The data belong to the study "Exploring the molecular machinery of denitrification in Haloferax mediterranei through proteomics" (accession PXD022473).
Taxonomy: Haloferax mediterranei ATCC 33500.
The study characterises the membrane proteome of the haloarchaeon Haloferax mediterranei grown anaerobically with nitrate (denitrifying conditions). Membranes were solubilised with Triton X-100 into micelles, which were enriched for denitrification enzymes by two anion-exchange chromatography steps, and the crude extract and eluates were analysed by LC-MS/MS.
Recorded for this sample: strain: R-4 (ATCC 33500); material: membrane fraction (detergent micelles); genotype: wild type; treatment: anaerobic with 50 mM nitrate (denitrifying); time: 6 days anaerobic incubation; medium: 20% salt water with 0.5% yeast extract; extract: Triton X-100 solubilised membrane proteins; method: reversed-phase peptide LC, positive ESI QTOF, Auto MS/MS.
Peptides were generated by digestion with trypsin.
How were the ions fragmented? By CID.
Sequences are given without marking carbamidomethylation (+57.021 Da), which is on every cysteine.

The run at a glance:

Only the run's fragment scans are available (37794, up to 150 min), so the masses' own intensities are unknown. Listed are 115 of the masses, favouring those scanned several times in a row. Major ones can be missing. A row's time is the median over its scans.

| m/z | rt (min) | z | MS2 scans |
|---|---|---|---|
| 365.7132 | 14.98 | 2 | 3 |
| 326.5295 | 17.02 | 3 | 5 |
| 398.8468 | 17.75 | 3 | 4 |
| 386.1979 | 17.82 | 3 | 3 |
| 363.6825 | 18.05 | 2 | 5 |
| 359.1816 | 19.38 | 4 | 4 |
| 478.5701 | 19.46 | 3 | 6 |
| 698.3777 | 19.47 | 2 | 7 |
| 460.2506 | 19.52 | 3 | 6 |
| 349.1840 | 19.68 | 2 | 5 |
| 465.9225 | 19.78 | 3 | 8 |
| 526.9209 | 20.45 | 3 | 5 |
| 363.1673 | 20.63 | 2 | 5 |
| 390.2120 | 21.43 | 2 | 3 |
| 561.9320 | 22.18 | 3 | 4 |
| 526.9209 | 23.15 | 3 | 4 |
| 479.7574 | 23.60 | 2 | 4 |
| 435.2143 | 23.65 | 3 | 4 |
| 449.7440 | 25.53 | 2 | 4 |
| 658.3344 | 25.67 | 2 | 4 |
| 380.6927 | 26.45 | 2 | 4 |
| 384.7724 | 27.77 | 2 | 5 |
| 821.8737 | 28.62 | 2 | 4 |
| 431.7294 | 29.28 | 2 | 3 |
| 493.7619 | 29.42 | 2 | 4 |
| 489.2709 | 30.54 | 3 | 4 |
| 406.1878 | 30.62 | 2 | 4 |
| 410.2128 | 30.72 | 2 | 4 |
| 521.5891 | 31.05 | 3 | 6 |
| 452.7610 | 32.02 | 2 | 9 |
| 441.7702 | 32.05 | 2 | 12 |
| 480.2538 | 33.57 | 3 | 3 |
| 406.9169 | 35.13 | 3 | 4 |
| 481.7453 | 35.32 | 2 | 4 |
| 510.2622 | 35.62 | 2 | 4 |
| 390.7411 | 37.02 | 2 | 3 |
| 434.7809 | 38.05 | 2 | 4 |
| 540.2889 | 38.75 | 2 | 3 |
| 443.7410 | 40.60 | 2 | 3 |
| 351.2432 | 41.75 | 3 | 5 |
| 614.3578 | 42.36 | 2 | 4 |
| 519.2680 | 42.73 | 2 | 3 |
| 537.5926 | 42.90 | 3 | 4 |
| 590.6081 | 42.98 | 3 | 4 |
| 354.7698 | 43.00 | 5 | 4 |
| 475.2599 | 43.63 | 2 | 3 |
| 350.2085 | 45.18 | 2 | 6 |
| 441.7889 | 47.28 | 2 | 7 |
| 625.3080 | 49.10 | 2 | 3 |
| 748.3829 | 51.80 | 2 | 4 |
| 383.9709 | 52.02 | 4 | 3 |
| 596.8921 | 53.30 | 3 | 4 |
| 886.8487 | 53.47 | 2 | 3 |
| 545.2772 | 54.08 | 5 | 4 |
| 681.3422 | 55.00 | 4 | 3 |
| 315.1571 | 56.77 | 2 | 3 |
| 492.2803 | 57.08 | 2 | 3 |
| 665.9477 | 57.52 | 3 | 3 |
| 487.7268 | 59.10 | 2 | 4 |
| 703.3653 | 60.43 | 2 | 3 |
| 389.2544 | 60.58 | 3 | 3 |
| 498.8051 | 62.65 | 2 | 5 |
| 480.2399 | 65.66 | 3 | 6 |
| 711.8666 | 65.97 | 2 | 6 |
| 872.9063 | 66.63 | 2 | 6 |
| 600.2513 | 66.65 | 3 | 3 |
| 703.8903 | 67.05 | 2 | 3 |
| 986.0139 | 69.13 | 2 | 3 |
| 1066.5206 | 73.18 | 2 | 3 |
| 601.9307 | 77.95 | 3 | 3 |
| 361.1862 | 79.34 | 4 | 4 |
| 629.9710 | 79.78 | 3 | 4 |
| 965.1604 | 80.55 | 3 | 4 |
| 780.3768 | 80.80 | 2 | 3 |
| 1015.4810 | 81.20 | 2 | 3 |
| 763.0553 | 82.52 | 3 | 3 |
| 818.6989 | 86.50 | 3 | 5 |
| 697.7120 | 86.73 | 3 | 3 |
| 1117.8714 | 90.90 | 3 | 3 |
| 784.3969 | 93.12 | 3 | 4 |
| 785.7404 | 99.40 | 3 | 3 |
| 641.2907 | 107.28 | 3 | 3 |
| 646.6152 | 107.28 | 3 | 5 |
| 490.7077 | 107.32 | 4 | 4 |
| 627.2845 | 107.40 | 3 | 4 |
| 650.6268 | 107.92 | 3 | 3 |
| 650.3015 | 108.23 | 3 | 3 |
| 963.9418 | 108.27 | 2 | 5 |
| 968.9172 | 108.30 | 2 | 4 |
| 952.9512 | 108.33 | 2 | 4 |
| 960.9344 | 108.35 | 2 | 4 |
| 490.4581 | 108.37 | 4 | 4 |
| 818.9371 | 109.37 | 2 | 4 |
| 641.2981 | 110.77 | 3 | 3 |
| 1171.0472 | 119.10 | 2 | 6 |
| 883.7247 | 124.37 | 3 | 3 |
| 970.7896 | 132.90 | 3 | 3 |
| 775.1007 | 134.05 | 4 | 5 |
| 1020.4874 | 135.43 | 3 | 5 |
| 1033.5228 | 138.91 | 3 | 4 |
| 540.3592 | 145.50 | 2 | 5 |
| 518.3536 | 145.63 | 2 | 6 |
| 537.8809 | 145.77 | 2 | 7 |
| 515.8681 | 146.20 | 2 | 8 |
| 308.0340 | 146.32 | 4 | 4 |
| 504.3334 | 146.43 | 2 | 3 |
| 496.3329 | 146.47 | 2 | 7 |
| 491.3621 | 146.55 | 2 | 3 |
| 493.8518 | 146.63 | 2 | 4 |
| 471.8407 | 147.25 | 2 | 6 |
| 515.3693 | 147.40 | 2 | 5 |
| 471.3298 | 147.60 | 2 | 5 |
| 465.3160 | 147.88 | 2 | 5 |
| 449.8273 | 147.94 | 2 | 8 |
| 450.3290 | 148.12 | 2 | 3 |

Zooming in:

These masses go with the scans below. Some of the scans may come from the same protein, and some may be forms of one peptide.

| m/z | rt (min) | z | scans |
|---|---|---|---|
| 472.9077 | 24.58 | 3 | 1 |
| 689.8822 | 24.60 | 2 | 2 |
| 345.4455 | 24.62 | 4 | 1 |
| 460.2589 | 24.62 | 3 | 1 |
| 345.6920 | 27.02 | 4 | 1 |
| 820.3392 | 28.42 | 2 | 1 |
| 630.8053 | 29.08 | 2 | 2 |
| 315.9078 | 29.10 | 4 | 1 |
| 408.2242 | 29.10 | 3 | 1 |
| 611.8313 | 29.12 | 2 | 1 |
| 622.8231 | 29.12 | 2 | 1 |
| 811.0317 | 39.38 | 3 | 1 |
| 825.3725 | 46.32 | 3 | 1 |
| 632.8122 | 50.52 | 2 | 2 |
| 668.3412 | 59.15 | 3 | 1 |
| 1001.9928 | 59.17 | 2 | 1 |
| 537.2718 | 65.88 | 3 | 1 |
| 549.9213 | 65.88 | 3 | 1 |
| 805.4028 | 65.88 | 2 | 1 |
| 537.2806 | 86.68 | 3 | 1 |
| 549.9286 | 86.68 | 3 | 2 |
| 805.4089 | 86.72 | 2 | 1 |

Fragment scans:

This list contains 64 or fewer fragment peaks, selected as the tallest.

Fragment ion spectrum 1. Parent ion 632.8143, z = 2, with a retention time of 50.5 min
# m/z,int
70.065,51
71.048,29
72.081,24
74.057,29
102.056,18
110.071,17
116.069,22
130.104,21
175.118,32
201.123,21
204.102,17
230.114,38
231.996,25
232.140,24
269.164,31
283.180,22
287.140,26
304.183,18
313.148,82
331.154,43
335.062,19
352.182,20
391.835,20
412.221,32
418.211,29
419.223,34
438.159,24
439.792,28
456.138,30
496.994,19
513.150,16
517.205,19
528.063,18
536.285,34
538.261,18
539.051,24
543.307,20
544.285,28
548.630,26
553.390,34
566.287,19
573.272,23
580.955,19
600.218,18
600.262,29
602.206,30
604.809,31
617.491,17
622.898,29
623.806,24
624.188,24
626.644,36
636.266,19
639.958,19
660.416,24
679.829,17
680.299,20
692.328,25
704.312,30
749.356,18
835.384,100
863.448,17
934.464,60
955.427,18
Leading candidate: TGATVSGCLWGR (99%)
What each peak is: 175.118 y1, 232.140 y2, 418.211 y3, 835.384 y7, 934.464 y8, 230.114 b3, 573.272 y11-18^2, 313.148 b4-18, 412.221 b5-18, 623.806 prec-18^2, 72.081 immonium V

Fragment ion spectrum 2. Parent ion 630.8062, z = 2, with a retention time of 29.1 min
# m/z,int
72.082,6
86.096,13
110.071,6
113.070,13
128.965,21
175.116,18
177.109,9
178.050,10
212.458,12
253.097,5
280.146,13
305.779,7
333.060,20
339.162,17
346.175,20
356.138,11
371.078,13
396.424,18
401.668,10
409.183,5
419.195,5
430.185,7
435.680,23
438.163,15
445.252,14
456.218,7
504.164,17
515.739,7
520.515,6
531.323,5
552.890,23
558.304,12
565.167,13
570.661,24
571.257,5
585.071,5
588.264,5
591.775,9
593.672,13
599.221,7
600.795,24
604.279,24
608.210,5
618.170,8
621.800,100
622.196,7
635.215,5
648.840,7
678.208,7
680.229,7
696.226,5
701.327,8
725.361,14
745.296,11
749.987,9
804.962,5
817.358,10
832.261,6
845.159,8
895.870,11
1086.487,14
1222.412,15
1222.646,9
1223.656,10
Leading candidate: unknown

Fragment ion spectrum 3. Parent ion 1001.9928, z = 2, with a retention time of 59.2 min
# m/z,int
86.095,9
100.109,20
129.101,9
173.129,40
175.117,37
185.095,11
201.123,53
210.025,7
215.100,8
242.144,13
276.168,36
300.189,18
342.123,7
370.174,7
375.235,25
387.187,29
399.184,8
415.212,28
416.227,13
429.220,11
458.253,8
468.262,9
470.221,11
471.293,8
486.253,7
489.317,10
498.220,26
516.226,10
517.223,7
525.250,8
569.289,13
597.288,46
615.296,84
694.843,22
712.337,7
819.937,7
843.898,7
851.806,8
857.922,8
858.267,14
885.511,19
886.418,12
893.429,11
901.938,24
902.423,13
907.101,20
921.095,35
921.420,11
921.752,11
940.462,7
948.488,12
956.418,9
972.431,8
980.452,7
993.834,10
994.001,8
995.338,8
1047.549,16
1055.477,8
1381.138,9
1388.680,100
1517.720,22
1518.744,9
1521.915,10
Leading candidate: TVVDAEPDEVCTQALVTR (99%)
What each peak is: 175.117 y1, 276.168 y2, 375.235 y3, 948.488 y8, 1047.549 y9, 1388.680 y12, 694.843 y12^2, 1517.720 y13, 901.938 y16^2, 201.123 b2, 300.189 b3, 415.212 b4, 486.253 b5, 615.296 b6, 956.418 b9, 1055.477 b10, 471.293 y4-17, 893.429 y16-17^2, 597.288 b6-18, 173.129 a2, 215.100 int(VD), 86.095 immonium L/I

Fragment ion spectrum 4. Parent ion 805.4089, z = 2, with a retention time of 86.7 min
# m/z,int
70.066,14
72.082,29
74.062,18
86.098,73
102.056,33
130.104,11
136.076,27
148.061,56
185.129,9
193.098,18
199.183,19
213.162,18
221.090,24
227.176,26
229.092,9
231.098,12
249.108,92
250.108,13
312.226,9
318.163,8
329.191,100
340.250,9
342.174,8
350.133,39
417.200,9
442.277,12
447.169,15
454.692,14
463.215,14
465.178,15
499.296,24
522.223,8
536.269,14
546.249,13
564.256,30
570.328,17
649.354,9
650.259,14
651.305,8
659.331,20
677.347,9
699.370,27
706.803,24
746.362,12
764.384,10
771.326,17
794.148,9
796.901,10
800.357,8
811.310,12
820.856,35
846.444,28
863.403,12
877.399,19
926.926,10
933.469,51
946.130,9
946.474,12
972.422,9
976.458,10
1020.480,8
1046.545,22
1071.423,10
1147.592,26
Leading candidate: GYELTLSFEAGLPGR (90%)
What each peak is: 329.191 y3, 442.277 y4, 499.296 y5, 570.328 y6, 699.370 y7, 846.444 y8, 933.469 y9, 1046.545 y10, 1147.592 y11, 221.090 b2, 350.133 b3, 463.215 b4, 564.256 b5, 677.347 b6, 764.384 b7, 546.249 b5-18, 659.331 b6-18, 746.362 b7-18, 193.098 a2, 536.269 a5, 649.354 a6, 796.901 prec-17^2, 70.066 immonium P, 86.098 immonium L/I, 136.076 immonium Y

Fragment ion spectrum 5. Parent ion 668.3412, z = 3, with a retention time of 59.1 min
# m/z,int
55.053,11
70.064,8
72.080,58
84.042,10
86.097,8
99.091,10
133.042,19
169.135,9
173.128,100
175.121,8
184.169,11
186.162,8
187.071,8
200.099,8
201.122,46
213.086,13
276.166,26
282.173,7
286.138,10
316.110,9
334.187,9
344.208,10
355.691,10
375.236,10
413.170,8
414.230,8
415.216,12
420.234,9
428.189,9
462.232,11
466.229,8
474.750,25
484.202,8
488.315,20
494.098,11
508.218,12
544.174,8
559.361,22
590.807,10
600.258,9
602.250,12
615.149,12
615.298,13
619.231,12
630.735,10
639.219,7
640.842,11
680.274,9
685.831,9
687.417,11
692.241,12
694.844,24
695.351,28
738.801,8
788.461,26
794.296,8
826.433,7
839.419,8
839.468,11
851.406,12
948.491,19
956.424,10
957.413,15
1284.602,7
The same neutral mass as scan 3, at another charge and at about the same time. Shared peaks include that scan's b4, b6, b9, y1, y2, y3, y8 and y12^2.
Leading candidate: TVVDAEPDEVCTQALVTR (90%)
What each peak is: 175.121 y1, 276.166 y2, 375.236 y3, 488.315 y4, 559.361 y5, 687.417 y6, 344.208 y6^2, 788.461 y7, 948.491 y8, 474.750 y8^2, 694.844 y12^2, 201.122 b2, 415.216 b4, 615.298 b6, 956.424 b9, 466.229 y8-17^2, 685.831 y12-18^2, 173.128 a2, 187.071 int(DA), 213.086 int(PD), 286.138 int(VDA), 316.110 int(DAE), 70.064 immonium P, 72.080 immonium V, 86.097 immonium L/I, 133.042 immonium C(cam), 695.351 y12^2+i

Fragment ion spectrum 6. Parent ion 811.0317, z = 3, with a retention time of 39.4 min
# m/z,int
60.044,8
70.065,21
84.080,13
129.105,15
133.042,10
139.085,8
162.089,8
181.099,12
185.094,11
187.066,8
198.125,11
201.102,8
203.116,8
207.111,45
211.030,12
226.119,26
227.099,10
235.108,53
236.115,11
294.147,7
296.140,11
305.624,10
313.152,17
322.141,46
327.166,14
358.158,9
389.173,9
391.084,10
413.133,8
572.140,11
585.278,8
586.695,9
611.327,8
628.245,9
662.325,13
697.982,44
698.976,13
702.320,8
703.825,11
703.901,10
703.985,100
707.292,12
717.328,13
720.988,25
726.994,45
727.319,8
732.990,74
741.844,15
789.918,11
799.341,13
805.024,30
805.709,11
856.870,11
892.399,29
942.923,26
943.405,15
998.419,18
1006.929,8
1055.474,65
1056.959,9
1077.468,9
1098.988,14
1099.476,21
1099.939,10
Leading candidate: SFSPQTADDCPDDGKAQVTYTK (90%)
What each peak is: 741.844 y13^2, 856.870 y15^2, 892.399 y16^2, 942.923 y17^2, 1006.929 y18^2, 1055.474 y19^2, 703.985 y19^3, 1098.988 y20^2, 235.108 b2, 322.141 b3, 998.419 y18-17^2, 702.320 b7-17, 60.044 a1, 207.111 a2, 294.147 a3, 805.024 prec-18^3, 313.152 int(SPQ), 327.166 int(PQT), 70.065 immonium P, 84.080 immonium K-17, 133.042 immonium C(cam)

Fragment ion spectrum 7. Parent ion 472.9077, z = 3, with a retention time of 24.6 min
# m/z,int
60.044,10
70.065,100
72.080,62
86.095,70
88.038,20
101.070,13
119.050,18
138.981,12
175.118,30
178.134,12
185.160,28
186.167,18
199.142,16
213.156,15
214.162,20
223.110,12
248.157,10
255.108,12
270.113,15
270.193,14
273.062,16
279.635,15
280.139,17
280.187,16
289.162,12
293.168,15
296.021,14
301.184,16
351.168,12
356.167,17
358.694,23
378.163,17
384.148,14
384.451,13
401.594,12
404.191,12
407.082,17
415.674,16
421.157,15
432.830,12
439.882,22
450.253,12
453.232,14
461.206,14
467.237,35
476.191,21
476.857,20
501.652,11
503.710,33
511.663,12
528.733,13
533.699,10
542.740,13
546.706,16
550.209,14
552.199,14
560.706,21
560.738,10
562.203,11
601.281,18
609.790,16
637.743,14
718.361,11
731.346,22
Leading candidate: VVVIHDDVNGRR with a calcium ion in place of two protons (+37.947 Da); the site is not settled (35%)
What each peak is: 175.118 y1, 301.184 y5^2, 358.694 y6^2, 503.710 y8^2, 609.790 y10^2, 439.882 y11^3, 199.142 b2, 351.168 b6^2, 601.281 y10-17^2, 467.237 prec-17^3, 72.080 immonium V, 86.095 immonium L/I, 88.038 immonium D

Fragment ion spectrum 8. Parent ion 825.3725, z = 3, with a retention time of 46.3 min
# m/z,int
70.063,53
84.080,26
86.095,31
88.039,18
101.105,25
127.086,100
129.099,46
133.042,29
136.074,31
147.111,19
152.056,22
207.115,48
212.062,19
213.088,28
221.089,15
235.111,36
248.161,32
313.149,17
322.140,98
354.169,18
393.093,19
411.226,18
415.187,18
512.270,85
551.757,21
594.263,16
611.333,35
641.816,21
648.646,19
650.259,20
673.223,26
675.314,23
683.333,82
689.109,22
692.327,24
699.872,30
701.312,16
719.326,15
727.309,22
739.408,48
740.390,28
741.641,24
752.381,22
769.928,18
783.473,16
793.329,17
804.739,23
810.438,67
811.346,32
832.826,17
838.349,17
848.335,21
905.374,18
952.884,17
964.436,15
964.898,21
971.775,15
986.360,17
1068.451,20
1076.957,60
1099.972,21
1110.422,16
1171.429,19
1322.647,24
Against scan 6, this peptide measures about 43.02 Da heavier. Recurring here: that scan's b2 and b3. Moved by the same mass, divided by the ion's charge: scan 6's y17^2 to 964.436.
Leading candidate: SFSPQTADDCPDDGK[+43.0058]AQVTYTK (90%)
What each peak is: 147.111 y1, 248.161 y2, 411.226 y3, 512.270 y4, 611.333 y5, 739.408 y6, 810.438 y7, 683.333 y12^2, 964.436 y17^2, 1076.957 y19^2, 235.111 b2, 322.140 b3, 719.326 b7, 832.826 b15^2, 905.374 y16-17^2, 1068.451 y19-17^2, 701.312 b7-18, 207.115 a2, 213.088 int(PD), 313.149 int(SPQ), 70.063 immonium P, 84.080 immonium K-17, 88.039 immonium D, 133.042 immonium C(cam), 136.074 immonium Y

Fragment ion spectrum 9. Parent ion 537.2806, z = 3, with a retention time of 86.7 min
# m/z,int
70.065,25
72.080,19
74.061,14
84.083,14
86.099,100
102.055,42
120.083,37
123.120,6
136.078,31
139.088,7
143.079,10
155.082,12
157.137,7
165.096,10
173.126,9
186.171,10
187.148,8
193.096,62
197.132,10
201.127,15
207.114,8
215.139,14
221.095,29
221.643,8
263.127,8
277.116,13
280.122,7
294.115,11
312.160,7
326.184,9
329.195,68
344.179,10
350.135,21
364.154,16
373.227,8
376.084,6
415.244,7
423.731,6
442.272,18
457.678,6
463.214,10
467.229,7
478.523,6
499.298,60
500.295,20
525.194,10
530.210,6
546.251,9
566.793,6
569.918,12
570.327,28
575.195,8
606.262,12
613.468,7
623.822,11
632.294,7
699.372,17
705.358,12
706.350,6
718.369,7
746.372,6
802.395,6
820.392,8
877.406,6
Same neutral mass as scan 4, in a different charge state and at about the same time. Recurring here: scan 4's b2, b3, b4, y3, y4, y5, y6 and y7.
Leading candidate: GYELTLSFEAGLPGR (99%)
What each peak is: 329.195 y3, 442.272 y4, 221.643 y4^2, 499.298 y5, 570.327 y6, 699.372 y7, 423.731 y8^2, 221.095 b2, 350.135 b3, 463.214 b4, 312.160 y3-17, 546.251 b5-18, 746.372 b7-18, 193.096 a2, 155.082 int(PG), 215.139 int(LT), 277.116 int(FE), 344.179 int(ELT), 70.065 immonium P, 74.061 immonium T, 86.099 immonium L/I, 102.055 immonium E, 120.083 immonium F, 136.078 immonium Y

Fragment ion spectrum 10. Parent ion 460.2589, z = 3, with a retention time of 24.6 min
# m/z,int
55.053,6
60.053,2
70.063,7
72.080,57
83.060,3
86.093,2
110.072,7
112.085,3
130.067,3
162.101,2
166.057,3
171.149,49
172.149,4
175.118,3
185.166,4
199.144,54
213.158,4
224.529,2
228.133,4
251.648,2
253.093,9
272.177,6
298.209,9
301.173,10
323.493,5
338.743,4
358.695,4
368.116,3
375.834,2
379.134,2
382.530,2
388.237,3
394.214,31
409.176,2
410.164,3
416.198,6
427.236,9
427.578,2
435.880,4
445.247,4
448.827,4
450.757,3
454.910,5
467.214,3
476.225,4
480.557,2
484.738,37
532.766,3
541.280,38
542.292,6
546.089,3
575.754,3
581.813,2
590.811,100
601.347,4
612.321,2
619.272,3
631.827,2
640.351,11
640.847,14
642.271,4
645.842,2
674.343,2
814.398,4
Leading candidate: VVVIHDDVNGRR (99%)
What each peak is: 175.118 y1, 388.237 y3, 251.648 y4^2, 601.347 y5, 358.695 y6^2, 484.738 y8^2, 541.280 y9^2, 590.811 y10^2, 640.351 y11^2, 427.236 y11^3, 199.144 b2, 298.209 b3, 476.225 y8-17^2, 532.766 y9-17^2, 581.813 y10-18^2, 631.827 y11-17^2, 171.149 a2, 185.166 int(VI-28), 213.158 int(VI), 253.093 int(HD), 72.080 immonium V, 110.072 immonium H, 640.847 y11^2+i

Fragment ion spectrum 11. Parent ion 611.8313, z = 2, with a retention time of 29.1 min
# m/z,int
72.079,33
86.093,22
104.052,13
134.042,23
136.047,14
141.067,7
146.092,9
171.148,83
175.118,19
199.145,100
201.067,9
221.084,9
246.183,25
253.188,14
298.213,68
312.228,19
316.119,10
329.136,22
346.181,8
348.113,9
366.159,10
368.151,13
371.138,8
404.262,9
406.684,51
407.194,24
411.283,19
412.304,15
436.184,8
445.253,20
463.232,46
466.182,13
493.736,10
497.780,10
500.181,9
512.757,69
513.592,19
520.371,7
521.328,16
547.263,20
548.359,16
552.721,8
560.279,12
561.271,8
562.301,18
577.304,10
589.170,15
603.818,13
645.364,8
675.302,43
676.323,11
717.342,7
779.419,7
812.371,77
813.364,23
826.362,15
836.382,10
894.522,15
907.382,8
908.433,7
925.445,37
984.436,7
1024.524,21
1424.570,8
Relative to scan 10, this peptide measures about 156.11 Da lighter. The peaks in common include that scan's b2, b3 and y1. Shifted by that mass, divided by the ion's charge: that scan's y8^2 to 406.684 (y7^2 here), y9^2 to 463.232 (y8^2 here), y10^2 to 512.757 (y9^2 here), y11^2 to 562.301 (y10^2 here).
Leading candidate: VVVIHDDVNGR (99%)
What each peak is: 175.118 y1, 346.181 y3, 445.253 y4, 560.279 y5, 675.302 y6, 812.371 y7, 406.684 y7^2, 925.445 y8, 463.232 y8^2, 1024.524 y9, 512.757 y9^2, 562.301 y10^2, 199.145 b2, 298.213 b3, 548.359 b5, 908.433 y8-17, 645.364 b6-18, 171.148 a2, 312.228 int(VVI), 72.079 immonium V

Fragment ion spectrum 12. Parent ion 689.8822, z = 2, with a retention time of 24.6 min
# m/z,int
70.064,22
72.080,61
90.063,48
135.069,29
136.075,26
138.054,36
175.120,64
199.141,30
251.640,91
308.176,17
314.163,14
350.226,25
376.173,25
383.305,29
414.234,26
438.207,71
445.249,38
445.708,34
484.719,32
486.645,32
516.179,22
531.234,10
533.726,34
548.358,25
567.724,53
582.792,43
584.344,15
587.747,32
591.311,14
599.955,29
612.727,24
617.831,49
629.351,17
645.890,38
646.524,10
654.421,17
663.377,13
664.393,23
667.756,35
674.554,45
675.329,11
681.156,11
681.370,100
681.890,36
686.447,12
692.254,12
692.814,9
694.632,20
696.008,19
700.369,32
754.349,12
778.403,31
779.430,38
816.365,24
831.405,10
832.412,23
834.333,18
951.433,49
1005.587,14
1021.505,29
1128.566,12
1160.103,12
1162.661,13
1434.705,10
Against scan 11, this peptide measures about 156.10 Da heavier. Recurring here: scan 11's b2, b5 and y1. Shifted by that mass: scan 11's y6 to 831.405 (y7 here).
Leading candidate: VVVIHDDVNGRR (90%)
What each peak is: 175.120 y1, 831.405 y7, 199.141 b2, 548.358 b5, 663.377 b6, 778.403 b7, 951.433 y8-17, 681.370 prec-17^2, 72.080 immonium V

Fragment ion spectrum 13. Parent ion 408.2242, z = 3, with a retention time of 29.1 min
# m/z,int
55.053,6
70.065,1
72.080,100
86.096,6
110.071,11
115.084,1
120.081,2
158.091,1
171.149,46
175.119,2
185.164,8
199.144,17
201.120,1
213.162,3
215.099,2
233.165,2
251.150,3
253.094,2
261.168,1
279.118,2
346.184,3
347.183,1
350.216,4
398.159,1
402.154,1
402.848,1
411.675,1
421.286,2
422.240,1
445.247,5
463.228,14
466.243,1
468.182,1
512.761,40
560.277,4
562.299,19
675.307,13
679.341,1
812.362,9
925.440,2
Same neutral mass as scan 11, in a different charge state and at about the same time. Shared peaks include scan 11's y4, y5, y6, y7, y8, y8^2, y9^2 and y10^2.
Leading candidate: VVVIHDDVNGR (99%)
What each peak is: 175.119 y1, 346.184 y3, 445.247 y4, 560.277 y5, 675.307 y6, 812.362 y7, 925.440 y8, 463.228 y8^2, 512.761 y9^2, 562.299 y10^2, 199.144 b2, 158.091 y1-17, 171.149 a2, 251.150 int(IH), 253.094 int(HD), 350.216 int(VIH), 72.080 immonium V, 86.096 immonium L/I, 110.071 immonium H

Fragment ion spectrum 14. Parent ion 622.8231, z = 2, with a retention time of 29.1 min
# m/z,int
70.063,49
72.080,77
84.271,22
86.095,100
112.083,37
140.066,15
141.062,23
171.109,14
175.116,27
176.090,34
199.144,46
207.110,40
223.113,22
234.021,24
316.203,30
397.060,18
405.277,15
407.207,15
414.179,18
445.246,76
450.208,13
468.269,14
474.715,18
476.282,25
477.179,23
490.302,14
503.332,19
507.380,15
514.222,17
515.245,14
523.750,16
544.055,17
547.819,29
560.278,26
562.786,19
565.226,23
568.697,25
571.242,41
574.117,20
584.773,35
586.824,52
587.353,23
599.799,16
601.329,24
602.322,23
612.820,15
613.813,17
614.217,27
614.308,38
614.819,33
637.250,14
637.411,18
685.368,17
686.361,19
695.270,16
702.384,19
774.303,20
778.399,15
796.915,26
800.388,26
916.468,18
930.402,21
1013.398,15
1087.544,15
Leading candidate: unassigned

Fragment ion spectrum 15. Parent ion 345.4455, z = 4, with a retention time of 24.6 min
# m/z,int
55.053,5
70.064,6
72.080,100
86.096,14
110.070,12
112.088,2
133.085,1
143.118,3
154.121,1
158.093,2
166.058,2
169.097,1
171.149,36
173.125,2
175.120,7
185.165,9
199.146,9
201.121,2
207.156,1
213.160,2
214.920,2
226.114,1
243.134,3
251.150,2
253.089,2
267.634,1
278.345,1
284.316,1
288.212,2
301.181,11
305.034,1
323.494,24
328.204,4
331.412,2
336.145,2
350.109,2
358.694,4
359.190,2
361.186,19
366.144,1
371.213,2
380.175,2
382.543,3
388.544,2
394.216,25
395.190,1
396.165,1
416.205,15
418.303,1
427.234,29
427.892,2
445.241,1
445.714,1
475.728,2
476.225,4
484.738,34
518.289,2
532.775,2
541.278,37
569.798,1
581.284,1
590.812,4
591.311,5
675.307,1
Same neutral mass as scan 10, at another charge and at about the same time. The peaks in common include scan 10's b2, y1, y6^2, y8^2, y9^2, y10^2 and y11^3.
Leading candidate: VVVIHDDVNGRR (99%)
What each peak is: 175.120 y1, 301.181 y5^2, 201.121 y5^3, 358.694 y6^2, 416.205 y7^2, 484.738 y8^2, 323.494 y8^3, 541.278 y9^2, 361.186 y9^3, 590.812 y10^2, 394.216 y10^3, 427.234 y11^3, 199.146 b2, 158.093 y1-17, 371.213 y3-17, 243.134 y4-17^2, 475.728 y8-18^2, 476.225 y8-17^2, 532.775 y9-17^2, 171.149 a2, 185.165 int(VI-28), 213.160 int(VI), 251.150 int(IH), 72.080 immonium V, 86.096 immonium L/I, 110.070 immonium H, 112.088 immonium R-17, 591.311 y10^2+i

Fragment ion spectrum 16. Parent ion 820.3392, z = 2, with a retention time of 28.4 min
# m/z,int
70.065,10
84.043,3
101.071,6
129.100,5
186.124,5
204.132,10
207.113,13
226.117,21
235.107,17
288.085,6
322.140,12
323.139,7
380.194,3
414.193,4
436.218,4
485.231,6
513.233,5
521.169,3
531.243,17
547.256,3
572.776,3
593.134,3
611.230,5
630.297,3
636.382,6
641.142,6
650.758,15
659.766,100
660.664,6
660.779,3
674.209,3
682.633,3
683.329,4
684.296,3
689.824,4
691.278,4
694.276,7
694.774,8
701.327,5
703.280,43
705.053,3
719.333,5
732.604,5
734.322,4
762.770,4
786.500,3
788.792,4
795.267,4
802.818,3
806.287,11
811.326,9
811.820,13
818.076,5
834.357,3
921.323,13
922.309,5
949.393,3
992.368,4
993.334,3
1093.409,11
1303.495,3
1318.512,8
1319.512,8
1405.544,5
Against scan 6, this peptide measures about 791.41 Da lighter. Shared peaks include scan 6's b2 and b3. Shifted by that mass, divided by the ion's charge: that scan's y18^2 to 611.230 (y11^2 here), y19^2 to 659.766 (y12^2 here), y20^2 to 703.280 (y13^2 here).
Leading candidate: SFSPQTADDCPDDGK (99%)
What each peak is: 204.132 y2, 531.243 y5, 691.278 y6, 806.287 y7, 921.323 y8, 992.368 y9, 1093.409 y10, 611.230 y11^2, 1318.512 y12, 659.766 y12^2, 1405.544 y13, 703.280 y13^2, 235.107 b2, 322.140 b3, 547.256 b5, 719.333 b7, 834.357 b8, 949.393 b9, 186.124 y2-18, 513.233 y5-18, 650.758 y12-18^2, 694.276 y13-18^2, 694.774 y13-17^2, 630.297 b6-18, 701.327 b7-18, 1303.495 b12-18, 207.113 a2, 811.326 prec-18^2, 811.820 prec-17^2, 226.117 int(PQ), 70.065 immonium P, 101.071 immonium Q, 1319.512 y12+i

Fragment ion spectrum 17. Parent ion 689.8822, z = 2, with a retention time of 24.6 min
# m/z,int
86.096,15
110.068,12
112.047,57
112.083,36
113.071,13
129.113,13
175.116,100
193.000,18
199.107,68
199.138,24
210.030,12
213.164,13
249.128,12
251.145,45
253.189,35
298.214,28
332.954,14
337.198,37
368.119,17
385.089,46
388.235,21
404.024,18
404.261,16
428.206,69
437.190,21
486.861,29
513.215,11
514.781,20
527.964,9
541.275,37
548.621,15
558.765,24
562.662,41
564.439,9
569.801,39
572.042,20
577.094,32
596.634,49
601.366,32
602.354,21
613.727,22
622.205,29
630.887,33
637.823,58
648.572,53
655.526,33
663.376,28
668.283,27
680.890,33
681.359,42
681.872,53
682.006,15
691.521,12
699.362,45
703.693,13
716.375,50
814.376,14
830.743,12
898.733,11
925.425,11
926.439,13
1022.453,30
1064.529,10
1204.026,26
The same neutral mass as scan 10, at another charge and at about the same time. Recurring here: that scan's b3, y1, y3 and y9^2.
Leading candidate: VVVIHDDVNGRR (90%)
What each peak is: 175.116 y1, 388.235 y3, 716.375 y6, 541.275 y9^2, 298.214 b3, 663.376 b6, 699.362 y6-17, 814.376 y7-17, 1064.529 y9-17, 681.359 prec-17^2, 368.119 int(HDD), 86.096 immonium L/I, 110.068 immonium H, 129.113 immonium R

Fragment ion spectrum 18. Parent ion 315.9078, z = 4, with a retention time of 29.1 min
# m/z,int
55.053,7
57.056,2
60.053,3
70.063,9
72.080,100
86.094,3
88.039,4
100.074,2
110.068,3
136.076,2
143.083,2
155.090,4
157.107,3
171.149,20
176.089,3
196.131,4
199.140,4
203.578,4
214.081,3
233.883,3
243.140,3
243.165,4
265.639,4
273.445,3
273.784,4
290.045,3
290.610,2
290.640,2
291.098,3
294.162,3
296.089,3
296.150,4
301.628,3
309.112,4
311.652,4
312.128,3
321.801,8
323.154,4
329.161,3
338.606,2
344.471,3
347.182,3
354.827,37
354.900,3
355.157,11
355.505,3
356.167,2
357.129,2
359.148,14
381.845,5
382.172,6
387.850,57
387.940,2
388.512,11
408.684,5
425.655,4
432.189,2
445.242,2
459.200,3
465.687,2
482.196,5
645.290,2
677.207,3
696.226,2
Against scan 11, the neutral mass is about 37.95 Da heavier. The peaks in common include that scan's b2. Shifted by that mass, divided by the ion's charge: that scan's y7^2 to 425.655, y8^2 to 482.196.
Leading candidate: VVVIHDDVNGR and a calcium ion in place of two protons (+37.947 Da), position not fixed by the fragments (85%)
What each peak is: 357.129 y6^2, 425.655 y7^2, 482.196 y8^2, 321.801 y8^3, 354.827 y9^3, 387.850 y10^3, 199.140 b2, 408.684 b7^2, 157.107 y1-18, 329.161 y3-17, 696.226 y6-17, 171.149 a2, 311.652 prec-17^4, 72.080 immonium V, 86.094 immonium L/I, 88.039 immonium D, 110.068 immonium H

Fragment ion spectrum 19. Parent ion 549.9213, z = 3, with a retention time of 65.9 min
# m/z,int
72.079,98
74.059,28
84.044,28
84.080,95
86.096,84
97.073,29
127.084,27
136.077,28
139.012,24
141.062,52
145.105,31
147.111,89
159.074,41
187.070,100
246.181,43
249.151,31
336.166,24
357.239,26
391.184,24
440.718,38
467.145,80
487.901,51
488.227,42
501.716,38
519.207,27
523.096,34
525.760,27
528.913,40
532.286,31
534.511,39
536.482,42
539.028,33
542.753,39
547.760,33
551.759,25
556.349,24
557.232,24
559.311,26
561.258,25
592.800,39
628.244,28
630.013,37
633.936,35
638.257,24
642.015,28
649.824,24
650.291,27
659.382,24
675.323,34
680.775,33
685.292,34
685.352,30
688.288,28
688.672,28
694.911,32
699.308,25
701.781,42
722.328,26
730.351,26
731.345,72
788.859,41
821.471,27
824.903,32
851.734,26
Leading candidate: none found

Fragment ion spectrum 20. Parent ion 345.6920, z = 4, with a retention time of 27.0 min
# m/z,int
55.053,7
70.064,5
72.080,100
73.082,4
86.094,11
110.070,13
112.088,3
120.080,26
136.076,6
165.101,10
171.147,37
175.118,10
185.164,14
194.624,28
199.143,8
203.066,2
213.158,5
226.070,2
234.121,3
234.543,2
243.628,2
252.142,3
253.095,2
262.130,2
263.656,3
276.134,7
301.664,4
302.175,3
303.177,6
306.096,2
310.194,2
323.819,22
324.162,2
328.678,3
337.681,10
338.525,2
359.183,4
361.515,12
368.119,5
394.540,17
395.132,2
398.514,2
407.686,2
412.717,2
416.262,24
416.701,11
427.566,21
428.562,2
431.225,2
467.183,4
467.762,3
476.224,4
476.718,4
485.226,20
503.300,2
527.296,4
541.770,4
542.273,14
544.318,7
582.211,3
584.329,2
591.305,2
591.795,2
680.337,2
Against scan 10, this peptide measures about 0.98 Da heavier. The peaks in common include scan 10's b2 and y1. Moved by the same mass, divided by the ion's charge: scan 10's y4^2 to 252.142, y6^2 to 359.183, y8^2 to 485.226, y9^2 to 541.770, y10^2 to 591.305.
Leading candidate: VVVIHDDVN[+0.9840]GRR (98%)
What each peak is: 175.118 y1, 194.624 y3^2, 252.142 y4^2, 359.183 y6^2, 416.701 y7^2, 485.226 y8^2, 323.819 y8^3, 541.770 y9^2, 361.515 y9^3, 591.305 y10^2, 394.540 y10^3, 427.566 y11^3, 199.143 b2, 243.628 y4-17^2, 407.686 y7-18^2, 476.224 y8-18^2, 476.718 y8-17^2, 171.147 a2, 185.164 int(VI-28), 213.158 int(VI), 253.095 int(HD), 368.119 int(HDD), 72.080 immonium V, 86.094 immonium L/I, 110.070 immonium H, 112.088 immonium R-17, 73.082 immonium V+i

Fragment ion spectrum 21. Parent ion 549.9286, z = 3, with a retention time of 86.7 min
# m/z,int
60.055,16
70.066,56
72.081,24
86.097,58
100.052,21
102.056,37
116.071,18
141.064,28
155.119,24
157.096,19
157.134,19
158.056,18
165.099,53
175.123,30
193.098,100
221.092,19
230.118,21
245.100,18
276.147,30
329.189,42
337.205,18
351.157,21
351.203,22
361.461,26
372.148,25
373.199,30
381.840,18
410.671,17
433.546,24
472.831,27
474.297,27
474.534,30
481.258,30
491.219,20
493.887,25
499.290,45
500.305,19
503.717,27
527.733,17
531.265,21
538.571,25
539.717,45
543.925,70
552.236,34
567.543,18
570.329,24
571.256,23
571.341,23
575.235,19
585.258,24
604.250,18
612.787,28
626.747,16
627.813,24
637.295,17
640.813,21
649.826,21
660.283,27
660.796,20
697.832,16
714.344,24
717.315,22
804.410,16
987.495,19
Leading candidate: no peptide assigned

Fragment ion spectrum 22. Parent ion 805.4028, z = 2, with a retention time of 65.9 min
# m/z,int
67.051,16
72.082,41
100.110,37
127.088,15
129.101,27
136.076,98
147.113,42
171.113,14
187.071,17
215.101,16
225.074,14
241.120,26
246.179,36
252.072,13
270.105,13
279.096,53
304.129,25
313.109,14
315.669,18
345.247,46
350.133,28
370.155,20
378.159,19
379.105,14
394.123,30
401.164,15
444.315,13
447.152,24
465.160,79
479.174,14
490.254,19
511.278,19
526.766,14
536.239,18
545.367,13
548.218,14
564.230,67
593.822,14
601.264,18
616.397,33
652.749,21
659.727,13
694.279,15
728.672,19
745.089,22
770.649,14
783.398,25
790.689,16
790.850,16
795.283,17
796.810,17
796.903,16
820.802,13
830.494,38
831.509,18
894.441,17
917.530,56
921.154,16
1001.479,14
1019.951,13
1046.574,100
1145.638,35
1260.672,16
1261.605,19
Leading candidate: ADYDVESDVATVVVK (99%)
What each peak is: 147.113 y1, 246.179 y2, 345.247 y3, 444.315 y4, 545.367 y5, 616.397 y6, 830.494 y8, 917.530 y9, 1046.574 y10, 1145.638 y11, 1260.672 y12, 187.071 b2, 350.133 b3, 465.160 b4, 564.230 b5, 129.101 y1-18, 447.152 b4-18, 796.903 prec-17^2, 171.113 int(VA), 215.101 int(DV), 279.096 int(DY), 394.123 int(DYD), 72.082 immonium V, 136.076 immonium Y

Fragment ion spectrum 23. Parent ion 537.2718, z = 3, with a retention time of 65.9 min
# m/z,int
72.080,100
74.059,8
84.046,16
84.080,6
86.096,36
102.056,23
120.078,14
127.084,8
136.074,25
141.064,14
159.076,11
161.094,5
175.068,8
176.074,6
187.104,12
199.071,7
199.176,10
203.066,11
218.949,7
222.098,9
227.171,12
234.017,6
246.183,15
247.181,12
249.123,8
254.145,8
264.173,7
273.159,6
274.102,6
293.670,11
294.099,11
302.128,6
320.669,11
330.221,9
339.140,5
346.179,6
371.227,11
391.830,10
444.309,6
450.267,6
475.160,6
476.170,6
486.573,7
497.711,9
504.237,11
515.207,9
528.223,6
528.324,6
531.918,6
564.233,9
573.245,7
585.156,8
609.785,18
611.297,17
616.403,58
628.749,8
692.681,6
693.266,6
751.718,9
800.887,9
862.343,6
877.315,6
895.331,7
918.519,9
The same neutral mass as scan 22, in a different charge state and at about the same time. The peaks in common include scan 22's b5, y2, y4 and y6.
Leading candidate: ADYDVESDVATVVVK (99%)
What each peak is: 74.059 y1^2, 246.183 y2, 444.309 y4, 616.403 y6, 564.233 b5, 693.266 b6, 895.331 b8, 450.267 y9-18^2, 877.315 b8-18, 159.076 a2, 371.227 int(VATV), 72.080 immonium V, 84.080 immonium K-17, 102.056 immonium E, 136.074 immonium Y

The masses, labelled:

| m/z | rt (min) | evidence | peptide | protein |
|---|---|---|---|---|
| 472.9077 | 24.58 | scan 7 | VVVIHDDVNGRR with a calcium ion in place of two protons (+37.947 Da) (unlocalised) (only a guess) | Lipoprotein (I3R1W2), if the peptide is right |
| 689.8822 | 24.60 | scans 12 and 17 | VVVIHDDVNGRR | Lipoprotein (I3R1W2) |
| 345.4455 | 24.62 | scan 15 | VVVIHDDVNGRR | Lipoprotein (I3R1W2) |
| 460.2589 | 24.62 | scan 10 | VVVIHDDVNGRR | Lipoprotein (I3R1W2) |
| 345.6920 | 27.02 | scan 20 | VVVIHDDVN[+0.9840]GRR | Lipoprotein (I3R1W2) |
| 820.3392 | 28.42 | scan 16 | SFSPQTADDCPDDGK | Lipoprotein (I3R1W2) |
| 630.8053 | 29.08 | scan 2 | unknown | - |
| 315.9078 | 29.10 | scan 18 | VVVIHDDVNGR with a calcium ion in place of two protons (+37.947 Da); the site is not settled | Lipoprotein (I3R1W2) |
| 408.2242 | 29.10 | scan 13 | VVVIHDDVNGR | Lipoprotein (I3R1W2) |
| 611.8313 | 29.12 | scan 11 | VVVIHDDVNGR | Lipoprotein (I3R1W2) |
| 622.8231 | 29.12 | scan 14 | unknown | - |
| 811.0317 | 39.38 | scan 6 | SFSPQTADDCPDDGKAQVTYTK | Lipoprotein (I3R1W2) |
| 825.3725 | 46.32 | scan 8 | SFSPQTADDCPDDGK[+43.0058]AQVTYTK | Lipoprotein (I3R1W2) |
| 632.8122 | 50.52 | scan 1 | TGATVSGCLWGR | Lipoprotein (I3R1W2) |
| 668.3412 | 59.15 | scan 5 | TVVDAEPDEVCTQALVTR | Lipoprotein (I3R1W2) |
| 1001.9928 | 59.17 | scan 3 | TVVDAEPDEVCTQALVTR | Lipoprotein (I3R1W2) |
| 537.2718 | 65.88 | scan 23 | ADYDVESDVATVVVK | Lipoprotein (I3R1W2) |
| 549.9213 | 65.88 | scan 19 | unknown | - |
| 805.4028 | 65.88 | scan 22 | ADYDVESDVATVVVK | Lipoprotein (I3R1W2) |
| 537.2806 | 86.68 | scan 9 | GYELTLSFEAGLPGR | Lipoprotein (I3R1W2) |
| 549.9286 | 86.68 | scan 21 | unknown | - |
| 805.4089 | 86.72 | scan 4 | GYELTLSFEAGLPGR | Lipoprotein (I3R1W2) |

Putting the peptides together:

- Scans 1, 3, 4, 5, 6, 8, 9, 10, 11, 12, 13, 15, 16, 17, 18, 20, 22 and 23: 8 peptides of Lipoprotein (HFX_0491, I3R1W2). These scans cover residues 52-85 and 96-155 of its 164 residues. Scan 7 may belong here too.